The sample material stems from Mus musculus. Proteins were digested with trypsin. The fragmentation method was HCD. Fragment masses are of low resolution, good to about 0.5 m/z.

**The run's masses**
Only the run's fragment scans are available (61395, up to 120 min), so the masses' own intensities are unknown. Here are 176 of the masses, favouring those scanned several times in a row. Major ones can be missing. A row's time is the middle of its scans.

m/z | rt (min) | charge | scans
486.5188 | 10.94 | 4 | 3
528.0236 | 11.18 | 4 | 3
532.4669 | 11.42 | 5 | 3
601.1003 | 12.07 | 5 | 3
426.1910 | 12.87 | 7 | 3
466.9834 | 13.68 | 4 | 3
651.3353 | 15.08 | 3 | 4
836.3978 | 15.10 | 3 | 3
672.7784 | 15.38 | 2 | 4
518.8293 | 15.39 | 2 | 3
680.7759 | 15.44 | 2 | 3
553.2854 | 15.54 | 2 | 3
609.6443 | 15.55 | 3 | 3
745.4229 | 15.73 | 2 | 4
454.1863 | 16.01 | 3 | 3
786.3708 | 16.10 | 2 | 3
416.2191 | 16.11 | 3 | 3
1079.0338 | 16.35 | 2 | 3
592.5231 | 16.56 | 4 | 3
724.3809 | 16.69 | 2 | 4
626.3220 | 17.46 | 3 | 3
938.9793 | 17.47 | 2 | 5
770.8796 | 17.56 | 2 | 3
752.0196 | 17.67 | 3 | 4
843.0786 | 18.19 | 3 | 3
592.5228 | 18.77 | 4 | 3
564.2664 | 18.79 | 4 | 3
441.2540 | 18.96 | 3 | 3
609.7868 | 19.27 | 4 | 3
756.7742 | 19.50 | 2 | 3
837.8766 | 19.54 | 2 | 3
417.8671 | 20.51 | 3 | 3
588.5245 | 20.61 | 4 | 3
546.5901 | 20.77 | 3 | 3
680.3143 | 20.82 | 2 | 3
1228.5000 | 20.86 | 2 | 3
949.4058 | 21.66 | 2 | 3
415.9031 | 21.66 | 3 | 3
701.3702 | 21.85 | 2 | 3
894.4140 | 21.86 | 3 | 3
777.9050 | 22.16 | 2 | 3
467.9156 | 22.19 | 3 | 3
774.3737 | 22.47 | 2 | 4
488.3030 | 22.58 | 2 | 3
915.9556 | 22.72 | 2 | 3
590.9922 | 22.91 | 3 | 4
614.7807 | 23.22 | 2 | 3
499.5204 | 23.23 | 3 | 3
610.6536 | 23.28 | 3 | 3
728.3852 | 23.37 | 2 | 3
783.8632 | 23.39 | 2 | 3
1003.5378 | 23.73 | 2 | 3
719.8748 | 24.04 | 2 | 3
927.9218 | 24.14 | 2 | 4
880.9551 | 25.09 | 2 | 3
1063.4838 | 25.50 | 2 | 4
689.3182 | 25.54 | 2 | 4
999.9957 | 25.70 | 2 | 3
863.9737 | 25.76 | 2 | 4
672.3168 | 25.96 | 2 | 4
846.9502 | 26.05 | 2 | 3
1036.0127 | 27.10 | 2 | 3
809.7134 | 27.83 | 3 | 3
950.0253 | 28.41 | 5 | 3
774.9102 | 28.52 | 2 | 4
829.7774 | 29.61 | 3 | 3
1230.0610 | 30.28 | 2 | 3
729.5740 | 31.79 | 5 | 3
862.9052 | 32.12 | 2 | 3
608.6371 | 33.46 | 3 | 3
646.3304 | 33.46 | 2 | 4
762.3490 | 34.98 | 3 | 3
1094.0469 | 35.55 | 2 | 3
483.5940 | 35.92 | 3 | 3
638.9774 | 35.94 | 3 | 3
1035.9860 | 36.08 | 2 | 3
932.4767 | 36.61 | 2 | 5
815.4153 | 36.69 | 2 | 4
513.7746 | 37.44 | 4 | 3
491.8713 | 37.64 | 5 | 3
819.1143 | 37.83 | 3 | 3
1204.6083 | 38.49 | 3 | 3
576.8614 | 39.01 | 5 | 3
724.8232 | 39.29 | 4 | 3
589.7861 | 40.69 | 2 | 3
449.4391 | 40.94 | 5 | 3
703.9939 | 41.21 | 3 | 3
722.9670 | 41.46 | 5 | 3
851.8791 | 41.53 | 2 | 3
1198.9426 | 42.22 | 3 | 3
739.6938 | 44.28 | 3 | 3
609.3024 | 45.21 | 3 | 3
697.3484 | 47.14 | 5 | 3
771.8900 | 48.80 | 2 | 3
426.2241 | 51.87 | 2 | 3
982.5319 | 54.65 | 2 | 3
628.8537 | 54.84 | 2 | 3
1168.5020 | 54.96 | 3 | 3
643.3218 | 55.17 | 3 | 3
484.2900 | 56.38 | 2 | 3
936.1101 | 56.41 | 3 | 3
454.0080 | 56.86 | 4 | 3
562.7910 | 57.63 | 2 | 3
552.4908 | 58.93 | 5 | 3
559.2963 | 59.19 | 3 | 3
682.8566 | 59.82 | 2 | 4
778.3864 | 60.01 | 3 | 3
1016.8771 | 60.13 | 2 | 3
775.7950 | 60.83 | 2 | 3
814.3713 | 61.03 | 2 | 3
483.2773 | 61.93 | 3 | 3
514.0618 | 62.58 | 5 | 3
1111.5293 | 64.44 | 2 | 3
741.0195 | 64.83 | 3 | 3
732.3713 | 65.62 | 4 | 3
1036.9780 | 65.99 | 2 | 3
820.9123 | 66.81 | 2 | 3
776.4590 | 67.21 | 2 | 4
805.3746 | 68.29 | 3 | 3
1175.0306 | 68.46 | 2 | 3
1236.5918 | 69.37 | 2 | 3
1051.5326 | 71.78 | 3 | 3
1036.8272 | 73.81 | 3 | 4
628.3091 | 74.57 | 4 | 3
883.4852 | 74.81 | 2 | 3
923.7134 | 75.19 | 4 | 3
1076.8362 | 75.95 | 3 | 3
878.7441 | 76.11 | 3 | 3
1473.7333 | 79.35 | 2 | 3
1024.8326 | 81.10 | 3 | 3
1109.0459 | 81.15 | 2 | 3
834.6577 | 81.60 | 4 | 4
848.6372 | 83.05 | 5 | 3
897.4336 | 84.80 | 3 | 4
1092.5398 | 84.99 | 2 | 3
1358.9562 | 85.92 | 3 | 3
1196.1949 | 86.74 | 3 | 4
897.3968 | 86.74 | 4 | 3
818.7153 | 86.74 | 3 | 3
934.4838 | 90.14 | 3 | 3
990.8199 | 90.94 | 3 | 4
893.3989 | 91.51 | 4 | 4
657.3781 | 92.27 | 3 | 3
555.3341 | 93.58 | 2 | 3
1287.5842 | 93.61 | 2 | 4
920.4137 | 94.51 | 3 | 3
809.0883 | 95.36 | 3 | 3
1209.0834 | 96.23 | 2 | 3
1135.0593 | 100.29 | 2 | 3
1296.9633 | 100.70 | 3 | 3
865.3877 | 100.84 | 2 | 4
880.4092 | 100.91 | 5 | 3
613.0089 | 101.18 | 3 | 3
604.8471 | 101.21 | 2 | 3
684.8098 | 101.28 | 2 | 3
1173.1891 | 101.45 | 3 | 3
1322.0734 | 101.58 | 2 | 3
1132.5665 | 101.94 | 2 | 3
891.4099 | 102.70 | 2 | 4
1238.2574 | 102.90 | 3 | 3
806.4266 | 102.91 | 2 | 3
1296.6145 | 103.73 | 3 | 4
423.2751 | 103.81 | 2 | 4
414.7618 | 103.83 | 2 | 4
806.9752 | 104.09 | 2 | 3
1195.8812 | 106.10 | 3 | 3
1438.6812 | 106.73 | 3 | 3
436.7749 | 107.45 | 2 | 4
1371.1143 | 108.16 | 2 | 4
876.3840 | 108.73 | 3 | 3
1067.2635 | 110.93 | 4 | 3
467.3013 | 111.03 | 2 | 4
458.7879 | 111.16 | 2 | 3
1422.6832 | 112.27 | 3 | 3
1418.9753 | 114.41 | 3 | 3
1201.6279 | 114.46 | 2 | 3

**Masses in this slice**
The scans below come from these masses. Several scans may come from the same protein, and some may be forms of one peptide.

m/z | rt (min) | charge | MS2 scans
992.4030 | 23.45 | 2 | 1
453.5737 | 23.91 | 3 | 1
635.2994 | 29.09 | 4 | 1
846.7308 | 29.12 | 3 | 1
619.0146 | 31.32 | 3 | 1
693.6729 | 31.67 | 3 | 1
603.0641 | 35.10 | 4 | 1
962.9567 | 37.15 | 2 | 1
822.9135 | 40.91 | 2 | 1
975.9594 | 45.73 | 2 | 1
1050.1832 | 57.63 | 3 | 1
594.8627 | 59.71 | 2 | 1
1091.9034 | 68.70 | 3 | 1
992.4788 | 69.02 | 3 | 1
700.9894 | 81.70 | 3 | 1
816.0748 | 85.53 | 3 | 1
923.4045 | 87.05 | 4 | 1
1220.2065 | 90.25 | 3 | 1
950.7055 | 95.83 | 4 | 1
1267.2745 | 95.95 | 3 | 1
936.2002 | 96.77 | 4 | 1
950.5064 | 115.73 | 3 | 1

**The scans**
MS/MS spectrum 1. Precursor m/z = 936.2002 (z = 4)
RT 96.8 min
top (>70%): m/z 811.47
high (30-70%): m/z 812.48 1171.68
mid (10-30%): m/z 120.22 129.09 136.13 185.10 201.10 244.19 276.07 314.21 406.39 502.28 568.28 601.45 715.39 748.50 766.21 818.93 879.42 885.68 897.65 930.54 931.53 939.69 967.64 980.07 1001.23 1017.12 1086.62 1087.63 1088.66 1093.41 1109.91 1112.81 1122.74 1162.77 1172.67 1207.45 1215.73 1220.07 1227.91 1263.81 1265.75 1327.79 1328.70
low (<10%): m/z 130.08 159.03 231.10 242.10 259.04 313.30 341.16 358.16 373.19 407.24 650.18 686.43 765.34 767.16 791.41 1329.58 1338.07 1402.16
Fragment annotation: [(120.22, "F immonium"), (129.09, "y1-H2O"), (136.13, "Y immonium"), (244.19, "y2"), (358.16, "y6++"), (373.19, "y3"), (406.39, "y7++"), (502.28, "y4"), (601.45, "y5"), (811.47, "y7"), (812.48, "y7 M+1"), (939.69, "y8"), (1086.62, "y9"), (1122.74, "b21++"), (1171.68, "b22++"), (1215.73, "y10"), (1402.16, "b26++")]
Best match: KYEATLEKCCAEANPPACYGTVLAEFQPLVEEPK [90%]
From: Albumin (Alb, P07724)

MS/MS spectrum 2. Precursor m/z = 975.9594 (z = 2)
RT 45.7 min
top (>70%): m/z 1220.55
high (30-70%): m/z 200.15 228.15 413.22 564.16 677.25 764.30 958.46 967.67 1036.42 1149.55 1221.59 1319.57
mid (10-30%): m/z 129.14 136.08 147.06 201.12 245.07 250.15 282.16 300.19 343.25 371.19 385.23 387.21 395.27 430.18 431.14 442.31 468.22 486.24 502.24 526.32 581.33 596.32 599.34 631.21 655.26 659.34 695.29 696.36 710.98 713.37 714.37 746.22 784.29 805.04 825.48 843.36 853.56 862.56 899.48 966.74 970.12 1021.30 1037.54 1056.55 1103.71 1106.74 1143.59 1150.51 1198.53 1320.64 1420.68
Fragment annotation: [(129.14, "y1-H2O"), (136.08, "Y immonium"), (147.06, "y1"), (200.15, "a2"), (228.15, "b2"), (250.15, "y2"), (343.25, "b3"), (395.27, "y3-H2O"), (413.22, "y3"), (430.18, "b4"), (526.32, "y4"), (655.26, "y5"), (710.98, "y12++"), (713.37, "b7-H2O"), (714.37, "b7-NH3"), (784.29, "y6"), (805.04, "y14++"), (862.56, "y15++"), (899.48, "y7"), (1036.42, "y8"), (1037.54, "y8 M+1"), (1149.55, "y9"), (1150.51, "y9 M+1"), (1220.55, "y10"), (1221.59, "y10 M+1"), (1319.57, "y11"), (1320.64, "y11 M+1"), (1420.68, "y12")]
Best match: NLDSTTVAIHDEEIYCK [99%]
From: Cysteine and glycine-rich protein 2 (Csrp2, P97314)

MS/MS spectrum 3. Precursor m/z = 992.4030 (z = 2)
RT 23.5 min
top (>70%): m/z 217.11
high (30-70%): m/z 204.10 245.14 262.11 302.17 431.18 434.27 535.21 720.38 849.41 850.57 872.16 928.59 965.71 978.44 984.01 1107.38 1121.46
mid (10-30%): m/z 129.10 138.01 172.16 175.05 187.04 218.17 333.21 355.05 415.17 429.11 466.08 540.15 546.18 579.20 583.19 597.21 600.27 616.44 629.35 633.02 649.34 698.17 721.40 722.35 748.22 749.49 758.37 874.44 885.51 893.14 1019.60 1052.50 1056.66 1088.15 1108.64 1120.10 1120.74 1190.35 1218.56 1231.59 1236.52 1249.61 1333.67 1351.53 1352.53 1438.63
Fragment annotation: [(129.10, "y1-H2O"), (187.04, "y2-NH3"), (204.10, "y2"), (217.11, "a2"), (245.14, "b2"), (302.17, "b3"), (333.21, "y3"), (431.18, "b4"), (434.27, "y4"), (535.21, "y5"), (546.18, "b5"), (649.34, "y6"), (720.38, "y7"), (721.40, "y7 M+1"), (748.22, "b7"), (849.41, "y8"), (850.57, "y8 M+1"), (978.44, "y9"), (1107.38, "y10"), (1218.56, "y11-H2O"), (1236.52, "y11"), (1351.53, "y12"), (1352.53, "y12 M+1"), (1438.63, "y13")]
Best match: MLGEDSDEEEEANTTEGK [99%]
From: Solute carrier family 4 (anion exchanger), member 1, adaptor protein (Slc4a1ap, E9PX68)

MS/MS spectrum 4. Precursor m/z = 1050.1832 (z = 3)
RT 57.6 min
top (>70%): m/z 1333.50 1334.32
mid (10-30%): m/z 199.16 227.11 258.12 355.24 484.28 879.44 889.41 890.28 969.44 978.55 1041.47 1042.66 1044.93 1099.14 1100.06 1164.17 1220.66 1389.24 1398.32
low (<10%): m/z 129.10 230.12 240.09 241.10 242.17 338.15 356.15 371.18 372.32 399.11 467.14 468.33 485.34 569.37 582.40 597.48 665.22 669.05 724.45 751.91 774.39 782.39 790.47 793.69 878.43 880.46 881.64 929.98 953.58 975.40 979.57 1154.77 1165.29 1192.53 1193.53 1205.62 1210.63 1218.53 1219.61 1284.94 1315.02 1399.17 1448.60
Fragment annotation: [(129.10, "y1-H2O"), (199.16, "a2"), (227.11, "b2"), (230.12, "y2-H2O"), (338.15, "b3-NH3"), (355.24, "b3"), (356.15, "b3 M+1"), (484.28, "b4"), (485.34, "b4 M+1"), (724.45, "y14++"), (782.39, "y7"), (879.44, "y8"), (880.46, "y8 M+1"), (889.41, "y25+++"), (1042.66, "y20++"), (1099.14, "y21++"), (1192.53, "y11"), (1193.53, "y11 M+1"), (1284.94, "y24++"), (1333.50, "y25++")]
Best match: LLQEPELELEAAVEHPSAPSEPSCSKETK [90%]
From: Solute carrier family 4 (anion exchanger), member 1, adaptor protein (Slc4a1ap, E9PX68)

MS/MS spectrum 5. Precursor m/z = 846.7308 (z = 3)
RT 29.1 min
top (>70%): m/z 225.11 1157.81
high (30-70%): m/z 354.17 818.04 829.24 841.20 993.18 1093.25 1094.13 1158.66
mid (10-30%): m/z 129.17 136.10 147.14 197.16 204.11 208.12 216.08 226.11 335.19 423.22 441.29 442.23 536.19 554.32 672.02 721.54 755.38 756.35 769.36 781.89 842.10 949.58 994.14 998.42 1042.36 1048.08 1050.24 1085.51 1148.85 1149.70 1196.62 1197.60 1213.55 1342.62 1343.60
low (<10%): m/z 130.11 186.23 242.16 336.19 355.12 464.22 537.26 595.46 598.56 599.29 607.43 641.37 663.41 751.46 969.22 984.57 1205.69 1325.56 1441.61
Fragment annotation: [(129.17, "y1-H2O"), (136.10, "Y immonium"), (147.14, "y1"), (186.23, "y2-H2O"), (197.16, "a2"), (204.11, "y2"), (225.11, "b2"), (335.19, "y3"), (354.17, "b3"), (355.12, "b3 M+1"), (423.22, "b4-H2O"), (441.29, "b4"), (464.22, "y4"), (536.19, "b5-H2O"), (537.26, "b5-H2O M+1"), (554.32, "b5"), (595.46, "b16+++"), (599.29, "b11++"), (607.43, "y10++"), (641.37, "b6"), (672.02, "y11++"), (721.54, "y12++"), (755.38, "y6"), (769.36, "b7"), (818.04, "y21+++"), (829.24, "y14++"), (949.58, "y16++"), (993.18, "y17++"), (998.42, "y8"), (1085.51, "y9"), (1093.25, "y19++"), (1157.81, "y20++"), (1196.62, "b11 or b21++"), (1213.55, "y10"), (1342.62, "y11"), (1343.60, "y11 M+1"), (1441.61, "y12")]
Best match: SHESISQLSQVEQSKDYQEMGK [99%]
From: Solute carrier family 4 (anion exchanger), member 1, adaptor protein (Slc4a1ap, E9PX68)

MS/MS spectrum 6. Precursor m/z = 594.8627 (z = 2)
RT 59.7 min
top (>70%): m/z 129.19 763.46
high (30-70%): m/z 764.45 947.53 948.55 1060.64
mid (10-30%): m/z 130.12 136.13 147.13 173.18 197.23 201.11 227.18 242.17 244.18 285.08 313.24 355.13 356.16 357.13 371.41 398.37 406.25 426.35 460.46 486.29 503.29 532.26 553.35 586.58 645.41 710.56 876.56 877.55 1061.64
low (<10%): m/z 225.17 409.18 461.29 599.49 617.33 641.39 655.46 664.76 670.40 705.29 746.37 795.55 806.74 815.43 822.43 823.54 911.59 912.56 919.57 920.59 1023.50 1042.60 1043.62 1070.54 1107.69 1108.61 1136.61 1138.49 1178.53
Fragment annotation: [(129.19, "y1-H2O"), (147.13, "y1"), (225.17, "b2-NH3"), (242.17, "b2"), (313.24, "b3"), (398.37, "a4"), (406.25, "y4"), (426.35, "b4"), (553.35, "y5"), (746.37, "y7-NH3"), (763.46, "y7"), (764.45, "y7 M+1"), (876.56, "y8"), (877.55, "y8 M+1"), (911.59, "b9"), (947.53, "y9"), (948.55, "y9 M+1"), (1042.60, "b10"), (1060.64, "y10"), (1061.64, "y10 M+1")]
Best match: KLALPLFGAMK [99%]
From: Solute carrier family 4 (anion exchanger), member 1, adaptor protein (Slc4a1ap, E9PX68)

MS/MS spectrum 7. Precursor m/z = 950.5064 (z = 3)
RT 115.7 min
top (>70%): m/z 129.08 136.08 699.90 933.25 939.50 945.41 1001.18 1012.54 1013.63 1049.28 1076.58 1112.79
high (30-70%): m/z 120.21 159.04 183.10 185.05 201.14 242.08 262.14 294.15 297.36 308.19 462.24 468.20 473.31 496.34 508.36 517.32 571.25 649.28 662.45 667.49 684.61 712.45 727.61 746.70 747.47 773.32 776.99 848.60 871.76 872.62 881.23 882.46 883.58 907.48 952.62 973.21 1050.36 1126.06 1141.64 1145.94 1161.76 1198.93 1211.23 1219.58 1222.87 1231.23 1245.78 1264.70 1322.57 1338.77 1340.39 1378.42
Fragment annotation: no ion series assigned
Best match: unidentified

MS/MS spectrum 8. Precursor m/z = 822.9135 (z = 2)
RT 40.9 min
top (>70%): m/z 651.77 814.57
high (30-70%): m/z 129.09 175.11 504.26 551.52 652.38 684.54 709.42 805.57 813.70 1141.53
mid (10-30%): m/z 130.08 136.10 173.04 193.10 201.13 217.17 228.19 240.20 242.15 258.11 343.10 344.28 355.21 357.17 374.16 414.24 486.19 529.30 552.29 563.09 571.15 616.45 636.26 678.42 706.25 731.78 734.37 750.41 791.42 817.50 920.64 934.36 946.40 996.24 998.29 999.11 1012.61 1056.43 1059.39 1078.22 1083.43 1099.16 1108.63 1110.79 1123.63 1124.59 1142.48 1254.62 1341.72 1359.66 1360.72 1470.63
Fragment annotation: [(175.11, "y1"), (228.19, "b2"), (343.10, "b3"), (374.16, "y3-NH3"), (414.24, "b4"), (486.19, "y4-H2O"), (504.26, "y4"), (616.45, "y10++"), (651.77, "y11++"), (709.42, "y12++"), (813.70, "parent-H2O++"), (817.50, "y7"), (946.40, "y8"), (1012.61, "b9"), (1124.59, "b10-NH3"), (1141.53, "b10"), (1142.48, "b10 M+1"), (1254.62, "b11"), (1341.72, "b12"), (1470.63, "b13")]
Best match: LNDAERELAEISER [99%]
From: Solute carrier family 4 (anion exchanger), member 1, adaptor protein (Slc4a1ap, E9PX68)

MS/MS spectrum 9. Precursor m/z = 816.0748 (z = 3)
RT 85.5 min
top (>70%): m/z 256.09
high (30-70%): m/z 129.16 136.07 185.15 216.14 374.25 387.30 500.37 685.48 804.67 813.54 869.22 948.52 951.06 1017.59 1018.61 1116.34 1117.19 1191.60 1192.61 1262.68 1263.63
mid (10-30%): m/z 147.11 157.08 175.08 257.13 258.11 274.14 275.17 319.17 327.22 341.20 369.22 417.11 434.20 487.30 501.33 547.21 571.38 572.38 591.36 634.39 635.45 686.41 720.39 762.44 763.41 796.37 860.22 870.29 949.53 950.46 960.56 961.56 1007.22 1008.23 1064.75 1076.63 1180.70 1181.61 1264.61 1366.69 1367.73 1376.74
Fragment annotation: [(136.07, "Y immonium"), (157.08, "y1-H2O"), (175.08, "y1"), (216.14, "b2"), (274.14, "y2"), (319.17, "b3"), (369.22, "y3-H2O"), (387.30, "y3"), (417.11, "b4-NH3"), (434.20, "b4"), (500.37, "y4"), (547.21, "b5"), (571.38, "y5"), (685.48, "y6"), (686.41, "y6 M+1"), (804.67, "y14++"), (813.54, "y7"), (860.22, "y15-H2O++"), (869.22, "y15++"), (960.56, "y8"), (961.56, "y8 M+1"), (1007.22, "y17++"), (1017.59, "y9"), (1018.61, "y9 M+1"), (1064.75, "y18++"), (1116.34, "y19++"), (1180.70, "y10"), (1181.61, "y10 M+1"), (1366.69, "y12"), (1367.73, "y12 M+1")]
Best match: TNCDLYEKLGEYGFQNAILVR [99%]
From: Albumin (Alb, P07724)

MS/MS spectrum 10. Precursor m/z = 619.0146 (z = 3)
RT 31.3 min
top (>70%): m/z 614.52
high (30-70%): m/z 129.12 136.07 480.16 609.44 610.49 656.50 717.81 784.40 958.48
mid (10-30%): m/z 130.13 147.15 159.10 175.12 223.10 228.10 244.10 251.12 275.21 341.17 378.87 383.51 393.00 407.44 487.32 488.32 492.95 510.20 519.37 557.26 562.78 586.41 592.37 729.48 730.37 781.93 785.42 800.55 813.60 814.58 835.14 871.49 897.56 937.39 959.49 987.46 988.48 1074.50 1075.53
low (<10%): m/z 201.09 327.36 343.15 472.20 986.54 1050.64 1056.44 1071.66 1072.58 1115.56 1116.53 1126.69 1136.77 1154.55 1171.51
Fragment annotation: [(147.15, "y1"), (275.21, "y2"), (393.00, "b7++"), (480.16, "y9++"), (487.32, "y4"), (488.32, "y4 M+1"), (492.95, "b9++"), (519.37, "b10-H2O++"), (729.48, "y6"), (781.93, "b15-H2O++"), (784.40, "b7"), (785.42, "b7 M+1"), (800.55, "y7 or y15++"), (871.49, "y8"), (897.56, "b8"), (958.48, "y9"), (959.49, "y9 M+1"), (1071.66, "y10"), (1072.58, "y10 M+1"), (1126.69, "b11")]
Best match: VREAQSLISAAIEPDKK [99%]
From: Serine and arginine-rich splicing factor 11 (Srsf11, E9Q6E5)

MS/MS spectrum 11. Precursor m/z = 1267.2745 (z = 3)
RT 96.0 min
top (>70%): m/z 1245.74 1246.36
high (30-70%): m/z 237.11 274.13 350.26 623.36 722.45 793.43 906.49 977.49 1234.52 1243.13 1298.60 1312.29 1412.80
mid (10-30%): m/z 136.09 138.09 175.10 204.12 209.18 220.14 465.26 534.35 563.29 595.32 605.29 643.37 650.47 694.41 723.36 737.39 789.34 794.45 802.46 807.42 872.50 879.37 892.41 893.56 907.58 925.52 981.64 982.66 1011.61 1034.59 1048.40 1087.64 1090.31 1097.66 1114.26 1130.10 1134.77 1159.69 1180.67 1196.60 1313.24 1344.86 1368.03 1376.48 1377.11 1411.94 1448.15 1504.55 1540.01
Fragment annotation: [(175.10, "y1"), (209.18, "a2"), (237.11, "b2"), (274.13, "y2"), (350.26, "b3"), (465.26, "b4"), (534.35, "b5-H2O"), (595.32, "a6"), (605.29, "b6-H2O"), (623.36, "b6"), (694.41, "a7"), (722.45, "b7"), (723.36, "b7 M+1"), (789.34, "y6-H2O"), (793.43, "b8"), (794.45, "b8 M+1"), (807.42, "y6"), (906.49, "b9"), (907.58, "b9 M+1"), (977.49, "b10"), (982.66, "y16++"), (1034.59, "y8-NH3"), (1048.40, "y17++ or b11"), (1159.69, "b12-H2O"), (1234.52, "y33+++"), (1312.29, "y22++"), (1376.48, "y23++"), (1411.94, "y24++"), (1448.15, "y25++"), (1504.55, "y26++"), (1540.01, "y27++")]
Best match: VHLDSAVALAAESPVNMMPWQGDTNNMIDRFDVR [90%]
From: CLK4-associating serine/arginine rich protein (Clasrp, Q8CFC7)

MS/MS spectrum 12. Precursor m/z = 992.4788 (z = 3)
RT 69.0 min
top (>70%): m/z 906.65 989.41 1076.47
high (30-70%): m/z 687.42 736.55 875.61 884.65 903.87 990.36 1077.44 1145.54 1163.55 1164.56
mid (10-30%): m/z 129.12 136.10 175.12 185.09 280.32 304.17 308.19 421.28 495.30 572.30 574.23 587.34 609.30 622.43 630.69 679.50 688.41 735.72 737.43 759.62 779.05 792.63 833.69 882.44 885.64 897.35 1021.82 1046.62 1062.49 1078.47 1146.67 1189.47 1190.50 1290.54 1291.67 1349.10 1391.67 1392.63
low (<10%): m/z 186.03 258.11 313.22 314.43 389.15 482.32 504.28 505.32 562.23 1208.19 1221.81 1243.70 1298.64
Fragment annotation: [(136.10, "Y immonium"), (175.12, "y1"), (304.17, "y2"), (495.30, "y8++"), (574.23, "b5"), (679.50, "b12++"), (687.42, "b6"), (688.41, "b6 M+1"), (792.63, "b14++"), (884.65, "b16-H2O++"), (906.65, "y16++"), (989.41, "y8"), (990.36, "y8 M+1"), (1062.49, "b9"), (1076.47, "y9"), (1077.44, "y9 M+1"), (1145.54, "b10-H2O"), (1146.67, "b10-H2O M+1"), (1163.55, "b10"), (1164.56, "b10 M+1"), (1189.47, "y10"), (1190.50, "y10 M+1"), (1290.54, "y11"), (1291.67, "y11 M+1"), (1391.67, "y12"), (1392.63, "y12 M+1")]
Best match: AHLDHIPDYTPPLLTTISPEQESDER picked at isotope +1 [70%]; AHLDHIPDYTPPLLTTISPEQ(+0.98)ESDER [10%]
Deamidation and a 13C precursor both add about 1 Da.
From: CLK4-associating serine/arginine rich protein (Clasrp, Q8CFC7), if the peptide is right

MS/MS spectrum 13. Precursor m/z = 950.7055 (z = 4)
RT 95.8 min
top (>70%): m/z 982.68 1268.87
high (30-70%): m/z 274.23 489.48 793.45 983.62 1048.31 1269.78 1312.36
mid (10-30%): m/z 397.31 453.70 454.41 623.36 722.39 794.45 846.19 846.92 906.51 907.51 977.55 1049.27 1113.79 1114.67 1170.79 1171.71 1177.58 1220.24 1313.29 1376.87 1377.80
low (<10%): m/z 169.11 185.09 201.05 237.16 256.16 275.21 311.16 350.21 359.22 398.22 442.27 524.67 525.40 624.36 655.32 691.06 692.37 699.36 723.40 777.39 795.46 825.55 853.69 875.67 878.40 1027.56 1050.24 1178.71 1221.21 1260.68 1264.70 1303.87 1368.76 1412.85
Same neutral mass as scan 11, in a different charge state and at about the same time. Shared peaks include that scan's b7, b8, b9, b10, y2, y16++, y22++ and y23++.
Fragment annotation: [(237.16, "b2"), (256.16, "y2-H2O"), (274.23, "y2"), (350.21, "b3"), (397.31, "b8++"), (453.70, "b9++"), (489.48, "b10++"), (524.67, "b11++"), (623.36, "b6"), (624.36, "b6 M+1"), (691.06, "y11++"), (692.37, "y5"), (722.39, "b7"), (723.40, "b7 M+1"), (793.45, "b8"), (794.45, "b8 M+1"), (846.19, "y21+++"), (853.69, "b17++"), (906.51, "b9"), (907.51, "b9 M+1"), (977.55, "b10"), (982.68, "y16++"), (1048.31, "y17++"), (1113.79, "y18++"), (1170.79, "y19++"), (1177.58, "b12"), (1178.71, "b12 M+1"), (1220.24, "y20++"), (1264.70, "b13"), (1268.87, "y21++"), (1312.36, "y22++"), (1376.87, "y23++")]
Best match: VHLDSAVALAAESPVNMMPWQGDTNNMIDRFDVR [99%]
From: CLK4-associating serine/arginine rich protein (Clasrp, Q8CFC7)

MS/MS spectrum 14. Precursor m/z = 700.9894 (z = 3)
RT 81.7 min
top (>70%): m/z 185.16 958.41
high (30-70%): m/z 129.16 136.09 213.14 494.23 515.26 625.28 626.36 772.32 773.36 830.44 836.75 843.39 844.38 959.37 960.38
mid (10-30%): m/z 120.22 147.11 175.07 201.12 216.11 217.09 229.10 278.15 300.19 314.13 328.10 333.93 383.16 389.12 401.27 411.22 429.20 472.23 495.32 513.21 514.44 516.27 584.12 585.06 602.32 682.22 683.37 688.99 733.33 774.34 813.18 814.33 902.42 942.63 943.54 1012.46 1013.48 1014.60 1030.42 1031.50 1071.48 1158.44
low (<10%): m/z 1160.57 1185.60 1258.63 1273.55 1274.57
Fragment annotation: [(120.22, "F immonium"), (129.16, "y1-H2O"), (147.11, "y1"), (185.16, "a2"), (213.14, "b2"), (278.15, "y2"), (300.19, "b3"), (389.12, "y3-H2O"), (401.27, "a4"), (411.22, "b4-H2O"), (429.20, "b4"), (472.23, "b9++"), (494.23, "y4"), (495.32, "y4 M+1"), (625.28, "y5"), (772.32, "y6"), (773.36, "y6 M+1"), (836.75, "y15++"), (843.39, "y7"), (844.38, "y7 M+1"), (958.41, "y8"), (959.37, "y8 M+1"), (1012.46, "b10-H2O"), (1013.48, "b10-H2O M+1"), (1030.42, "b10"), (1031.50, "b10 M+1"), (1071.48, "y9"), (1158.44, "y10"), (1258.63, "b12"), (1273.55, "y11")]
Best match: VLSEPSSQDSLDAFMSEMK [99%]
From: Solute carrier family 4 (anion exchanger), member 1, adaptor protein (Slc4a1ap, E9PX68)

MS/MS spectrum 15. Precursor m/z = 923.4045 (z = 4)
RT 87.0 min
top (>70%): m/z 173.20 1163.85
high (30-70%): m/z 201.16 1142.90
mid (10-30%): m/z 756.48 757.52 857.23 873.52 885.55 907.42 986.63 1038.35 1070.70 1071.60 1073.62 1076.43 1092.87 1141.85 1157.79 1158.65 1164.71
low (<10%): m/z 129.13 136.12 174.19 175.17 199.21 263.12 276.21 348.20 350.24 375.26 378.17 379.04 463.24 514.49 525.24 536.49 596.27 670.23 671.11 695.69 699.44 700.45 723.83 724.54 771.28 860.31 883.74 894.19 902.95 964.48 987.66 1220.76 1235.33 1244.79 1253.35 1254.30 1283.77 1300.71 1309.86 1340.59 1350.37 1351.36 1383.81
Fragment annotation: [(173.20, "a2"), (201.16, "b2"), (276.21, "y2"), (348.20, "b3"), (350.24, "y6++"), (375.26, "y3"), (463.24, "b4"), (699.44, "y6"), (700.45, "y6 M+1"), (756.48, "y7"), (757.52, "y7 M+1"), (873.52, "b23+++"), (885.55, "y8"), (907.42, "b8-NH3"), (986.63, "y9"), (987.66, "y9 M+1"), (1071.60, "b9"), (1073.62, "y10"), (1076.43, "b19++"), (1163.85, "y31+++"), (1220.76, "y11"), (1300.71, "b23-H2O++"), (1309.86, "b23++")]
Best match: TVM(+15.99)DDFAQFLDTC(+31.99)CKAADKDTCFSTEGPNLVTR [30%]; TVM(+15.99)DDFAQFLDTCC(+31.99)KAADKDTCFSTEGPNLVTR [30%]; TVM(+15.99)DDFAQFLDTCCKAADKDTC(+31.99)FSTEGPNLVTR [20%]
These differ only in where the modification sits.
From: Albumin (Alb, P07724)

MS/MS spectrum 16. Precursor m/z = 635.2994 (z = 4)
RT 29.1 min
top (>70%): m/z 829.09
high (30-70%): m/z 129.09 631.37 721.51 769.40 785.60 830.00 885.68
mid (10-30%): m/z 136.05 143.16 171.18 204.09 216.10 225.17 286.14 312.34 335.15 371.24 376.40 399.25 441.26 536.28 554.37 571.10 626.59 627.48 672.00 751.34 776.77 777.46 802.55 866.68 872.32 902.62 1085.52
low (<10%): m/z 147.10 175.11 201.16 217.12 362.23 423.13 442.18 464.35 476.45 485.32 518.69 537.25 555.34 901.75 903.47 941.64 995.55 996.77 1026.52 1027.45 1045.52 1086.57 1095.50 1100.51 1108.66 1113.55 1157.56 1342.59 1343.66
The same neutral mass as scan 5, at another charge and at about the same time. Shared peaks include that scan's y3, y4, y9, y11, y11++, y12++, y14++ and y20++.
Fragment annotation: [(129.09, "y1-H2O"), (136.05, "Y immonium"), (147.10, "y1"), (204.09, "y2"), (225.17, "b2"), (335.15, "y3"), (423.13, "b4-H2O"), (441.26, "b4"), (442.18, "b4 M+1"), (464.35, "y4"), (485.32, "b9++"), (536.28, "b5-H2O"), (537.25, "b5-H2O M+1"), (554.37, "b5"), (555.34, "b5 M+1"), (672.00, "y11++"), (721.51, "y12++"), (751.34, "b7-H2O"), (769.40, "b7"), (785.60, "y13++"), (829.09, "y14++"), (885.68, "y15++"), (1085.52, "y9"), (1086.57, "y9 M+1"), (1157.56, "y20++"), (1342.59, "y11"), (1343.66, "y11 M+1")]
Best match: SHESISQLSQVEQSKDYQEMGK [98%]
From: Solute carrier family 4 (anion exchanger), member 1, adaptor protein (Slc4a1ap, E9PX68)

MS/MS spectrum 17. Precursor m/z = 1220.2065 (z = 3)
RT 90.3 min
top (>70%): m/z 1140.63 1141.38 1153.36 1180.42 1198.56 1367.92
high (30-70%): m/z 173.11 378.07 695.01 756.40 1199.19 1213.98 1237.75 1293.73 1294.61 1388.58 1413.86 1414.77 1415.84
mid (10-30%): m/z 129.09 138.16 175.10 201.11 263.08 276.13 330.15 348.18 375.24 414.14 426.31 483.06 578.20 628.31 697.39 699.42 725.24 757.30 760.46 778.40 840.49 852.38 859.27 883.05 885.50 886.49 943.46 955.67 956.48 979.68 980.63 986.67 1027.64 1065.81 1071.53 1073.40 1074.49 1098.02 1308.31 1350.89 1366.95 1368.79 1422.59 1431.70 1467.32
Fragment annotation: [(173.11, "a2"), (175.10, "y1"), (201.11, "b2"), (276.13, "y2"), (330.15, "b3-H2O"), (348.18, "b3"), (375.24, "y3"), (578.20, "b5"), (699.42, "y6"), (725.24, "b6"), (756.40, "y7"), (778.40, "b7-H2O"), (883.05, "y16-H2O++"), (885.50, "y8"), (886.49, "y8 M+1"), (986.67, "y9"), (1071.53, "b9"), (1073.40, "y10"), (1180.42, "y22++"), (1237.75, "y23++"), (1293.73, "b23++"), (1294.61, "y24++"), (1367.92, "y25++")]
Best match: TVM(+15.99)DDFAQFLDTCCKAADKDTCFSTEGPNLVTR [99%]
From: Albumin (Alb, P07724)

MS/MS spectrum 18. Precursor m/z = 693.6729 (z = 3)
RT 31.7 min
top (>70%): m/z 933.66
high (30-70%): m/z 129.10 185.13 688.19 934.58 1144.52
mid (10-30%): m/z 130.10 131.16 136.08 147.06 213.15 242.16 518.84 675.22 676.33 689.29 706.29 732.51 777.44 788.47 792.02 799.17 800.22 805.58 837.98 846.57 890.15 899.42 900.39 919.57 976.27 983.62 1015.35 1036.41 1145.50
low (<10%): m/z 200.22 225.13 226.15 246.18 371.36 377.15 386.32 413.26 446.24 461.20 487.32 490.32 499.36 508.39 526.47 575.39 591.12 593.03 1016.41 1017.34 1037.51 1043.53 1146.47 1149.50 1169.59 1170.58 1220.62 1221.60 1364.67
Against scan 2, the neutral mass is about 128.09 Da heavier. The peaks in common include scan 2's y1, y3, y4, y7, y8, y9 and y10.
Fragment annotation: [(129.10, "y1-H2O"), (136.08, "Y immonium"), (147.06, "y1"), (225.13, "b2-H2O"), (226.15, "b2-NH3"), (413.26, "y3"), (518.84, "y8++ or b14+++"), (526.47, "y4"), (575.39, "y9++ or y15+++"), (591.12, "b11++"), (777.44, "b14++"), (899.42, "y7"), (976.27, "y17++"), (1036.41, "y8"), (1037.51, "y8 M+1"), (1043.53, "b10"), (1149.50, "y9"), (1220.62, "y10"), (1221.60, "y10 M+1")]
Best match: KNLDSTTVAIHDEEIYCK [90%]
From: Cysteine and glycine-rich protein 2 (Csrp2, P97314)

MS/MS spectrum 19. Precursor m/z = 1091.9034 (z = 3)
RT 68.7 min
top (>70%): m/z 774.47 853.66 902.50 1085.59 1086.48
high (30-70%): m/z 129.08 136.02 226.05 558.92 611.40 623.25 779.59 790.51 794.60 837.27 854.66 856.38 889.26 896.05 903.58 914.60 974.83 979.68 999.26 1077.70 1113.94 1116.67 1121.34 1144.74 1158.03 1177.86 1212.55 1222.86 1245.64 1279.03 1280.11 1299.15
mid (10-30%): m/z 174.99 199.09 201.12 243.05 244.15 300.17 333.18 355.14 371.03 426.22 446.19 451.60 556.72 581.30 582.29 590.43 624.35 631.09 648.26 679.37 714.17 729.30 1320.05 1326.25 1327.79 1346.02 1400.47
Fragment annotation: [(136.02, "Y immonium"), (174.99, "y1"), (333.18, "y3"), (446.19, "y4"), (558.92, "y11++"), (774.47, "y8"), (853.66, "y16++"), (889.26, "y17++"), (902.50, "y9"), (903.58, "y9 M+1"), (974.83, "y19++"), (1116.67, "y11"), (1245.64, "y12"), (1279.03, "b24++")]
Best match: APPYREPSWGSPATAPYSLETLKGGTILGTR [90%]
From: Solute carrier family 4 (anion exchanger), member 1, adaptor protein (Slc4a1ap, E9PX68)

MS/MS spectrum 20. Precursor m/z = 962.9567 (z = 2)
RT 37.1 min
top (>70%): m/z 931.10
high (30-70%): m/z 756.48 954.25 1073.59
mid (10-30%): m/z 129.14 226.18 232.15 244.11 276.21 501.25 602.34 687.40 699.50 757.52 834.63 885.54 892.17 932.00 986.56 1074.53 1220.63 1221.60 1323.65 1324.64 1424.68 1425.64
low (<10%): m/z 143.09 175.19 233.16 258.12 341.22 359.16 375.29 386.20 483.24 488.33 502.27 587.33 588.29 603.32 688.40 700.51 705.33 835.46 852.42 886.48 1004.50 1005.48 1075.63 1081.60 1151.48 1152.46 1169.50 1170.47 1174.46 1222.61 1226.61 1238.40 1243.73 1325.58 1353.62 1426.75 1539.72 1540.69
Against scan 17, this peptide measures about 1733.70 Da lighter. The peaks in common include scan 17's y1, y2, y3, y6, y7, y8, y9 and y10.
Fragment annotation: [(143.09, "b2"), (175.19, "y1"), (258.12, "b3"), (276.21, "y2"), (375.29, "y3"), (386.20, "b4"), (483.24, "b5-H2O"), (488.33, "y4"), (501.25, "b5"), (502.27, "b5 M+1"), (602.34, "b6 or y5"), (687.40, "b7-H2O"), (699.50, "y6"), (700.51, "y6 M+1"), (705.33, "b7"), (756.48, "y7"), (757.52, "y7 M+1"), (834.63, "y15++"), (852.42, "b8"), (885.54, "y8"), (886.48, "y8 M+1"), (892.17, "y16++"), (954.25, "parent-H2O++"), (986.56, "y9"), (1073.59, "y10"), (1074.53, "y10 M+1"), (1151.48, "b11-H2O"), (1152.46, "b11-NH3"), (1169.50, "b11"), (1170.47, "b11 M+1"), (1220.63, "y11"), (1221.60, "y11 M+1"), (1226.61, "b12"), (1323.65, "y12"), (1324.64, "y12 M+1"), (1424.68, "y13"), (1425.64, "y13 M+1"), (1539.72, "y14"), (1540.69, "y14 M+1")]
Best match: AADKDTCFSTEGPNLVTR [99%]
From: Albumin (Alb, P07724)

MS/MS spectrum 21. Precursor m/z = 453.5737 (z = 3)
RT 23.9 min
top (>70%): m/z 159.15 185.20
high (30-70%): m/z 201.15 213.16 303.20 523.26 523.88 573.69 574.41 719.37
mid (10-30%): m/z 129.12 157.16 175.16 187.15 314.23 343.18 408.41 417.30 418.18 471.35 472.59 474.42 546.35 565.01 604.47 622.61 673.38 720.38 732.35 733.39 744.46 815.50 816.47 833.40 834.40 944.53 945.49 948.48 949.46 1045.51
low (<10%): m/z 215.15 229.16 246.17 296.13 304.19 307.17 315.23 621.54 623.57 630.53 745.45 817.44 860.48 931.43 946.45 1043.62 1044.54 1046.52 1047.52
Fragment annotation: [(157.16, "y1-H2O"), (159.15, "W immonium"), (175.16, "y1"), (185.20, "a2"), (213.16, "b2"), (229.16, "y2-NH3"), (246.17, "y2"), (296.13, "b3-H2O"), (303.20, "y3"), (314.23, "b3"), (408.41, "y7-H2O++"), (417.30, "y7++"), (418.18, "y4"), (471.35, "b8++"), (523.26, "y9++"), (546.35, "y5"), (573.69, "y10++"), (621.54, "y11-H2O++"), (630.53, "y11++"), (732.35, "y6"), (733.39, "y6 M+1"), (833.40, "y7"), (834.40, "y7 M+1"), (931.43, "y8-NH3"), (948.48, "y8"), (949.46, "y8 M+1"), (1045.51, "y9"), (1046.52, "y9 M+1")]
Best match: VITPDTWKDGAR [99%]
From: Cysteine-rich PDZ-binding protein (Cript, O70333)

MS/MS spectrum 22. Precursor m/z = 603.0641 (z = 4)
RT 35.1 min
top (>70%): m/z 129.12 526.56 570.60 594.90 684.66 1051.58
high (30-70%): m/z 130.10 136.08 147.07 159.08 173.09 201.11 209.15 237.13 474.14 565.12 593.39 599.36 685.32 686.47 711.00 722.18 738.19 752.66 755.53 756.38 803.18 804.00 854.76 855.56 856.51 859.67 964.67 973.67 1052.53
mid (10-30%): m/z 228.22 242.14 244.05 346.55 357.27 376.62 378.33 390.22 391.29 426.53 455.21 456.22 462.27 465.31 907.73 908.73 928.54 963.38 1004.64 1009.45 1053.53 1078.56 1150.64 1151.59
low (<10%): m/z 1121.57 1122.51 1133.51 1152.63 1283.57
Fragment annotation: [(129.12, "y1-H2O"), (147.07, "y1"), (209.15, "a2"), (228.22, "y2-H2O"), (237.13, "b2"), (244.05, "y4++"), (346.55, "b6++"), (526.56, "y9++"), (565.12, "b10++"), (593.39, "b5"), (684.66, "b18+++"), (722.18, "b19+++"), (752.66, "y6"), (803.18, "y14++"), (859.67, "y15++"), (908.73, "y16++"), (973.67, "y17++"), (1051.58, "y9"), (1052.53, "y9 M+1"), (1133.51, "y10-NH3"), (1150.64, "y10"), (1151.59, "y10 M+1")]
Best match: HVVQEVLGEHMVPSDHQQIVK [99%]
From: Probable RNA-binding protein EIF1AD (Eif1ad, Q3THJ3)

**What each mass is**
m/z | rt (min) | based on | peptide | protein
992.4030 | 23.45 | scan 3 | MLGEDSDEEEEANTTEGK | Slc4a1ap
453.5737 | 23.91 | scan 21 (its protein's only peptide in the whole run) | VITPDTWKDGAR | Cript (rests on one peptide)
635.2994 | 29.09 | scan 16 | SHESISQLSQVEQSKDYQEMGK | Slc4a1ap
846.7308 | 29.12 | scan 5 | SHESISQLSQVEQSKDYQEMGK | Slc4a1ap
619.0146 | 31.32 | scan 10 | VREAQSLISAAIEPDKK | Srsf11
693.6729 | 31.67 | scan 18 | KNLDSTTVAIHDEEIYCK | Csrp2
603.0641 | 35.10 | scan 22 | HVVQEVLGEHMVPSDHQQIVK | Eif1ad
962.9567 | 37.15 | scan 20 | AADKDTCFSTEGPNLVTR | Alb
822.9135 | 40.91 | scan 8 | LNDAERELAEISER | Slc4a1ap
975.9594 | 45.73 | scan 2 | NLDSTTVAIHDEEIYCK | Csrp2
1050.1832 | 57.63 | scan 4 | LLQEPELELEAAVEHPSAPSEPSCSKETK | Slc4a1ap
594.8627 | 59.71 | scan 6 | KLALPLFGAMK | Slc4a1ap
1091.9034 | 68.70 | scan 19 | APPYREPSWGSPATAPYSLETLKGGTILGTR | Slc4a1ap
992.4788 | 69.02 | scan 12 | AHLDHIPDYTPPLLTTISPEQESDER picked at isotope +1 (uncertain) | Clasrp, if the peptide is right
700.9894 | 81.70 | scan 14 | VLSEPSSQDSLDAFMSEMK | Slc4a1ap
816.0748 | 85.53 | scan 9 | TNCDLYEKLGEYGFQNAILVR | Alb
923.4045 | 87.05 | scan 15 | TVM(+15.99)DDFAQFLDTC(+31.99)CKAADKDTCFSTEGPNLVTR (site uncertain) | Alb
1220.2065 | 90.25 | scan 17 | TVM(+15.99)DDFAQFLDTCCKAADKDTCFSTEGPNLVTR | Alb
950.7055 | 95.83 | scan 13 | VHLDSAVALAAESPVNMMPWQGDTNNMIDRFDVR | Clasrp
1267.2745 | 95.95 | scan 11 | VHLDSAVALAAESPVNMMPWQGDTNNMIDRFDVR | Clasrp
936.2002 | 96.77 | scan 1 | KYEATLEKCCAEANPPACYGTVLAEFQPLVEEPK | Alb
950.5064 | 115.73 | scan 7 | unlabelled | -

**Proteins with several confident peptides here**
- Scans 1, 9, 15, 17 and 20: 4 peptides of Albumin (Alb, P07724). These scans cover residues 376-409, 414-434 and 570-602 of its 608 residues.
- Scans 2 and 18: 2 peptides of Cysteine and glycine-rich protein 2 (Csrp2, P97314). These scans cover residues 42-59 of its 193 residues.
- Scans 3, 4, 5, 6, 8, 14, 16 and 19: 7 peptides of Solute carrier family 4 (anion exchanger), member 1, adaptor protein (Slc4a1ap, E9PX68). These scans cover residues 97-127, 253-270, 452-465, 472-490, 548-558 and 622-672 of its 744 residues.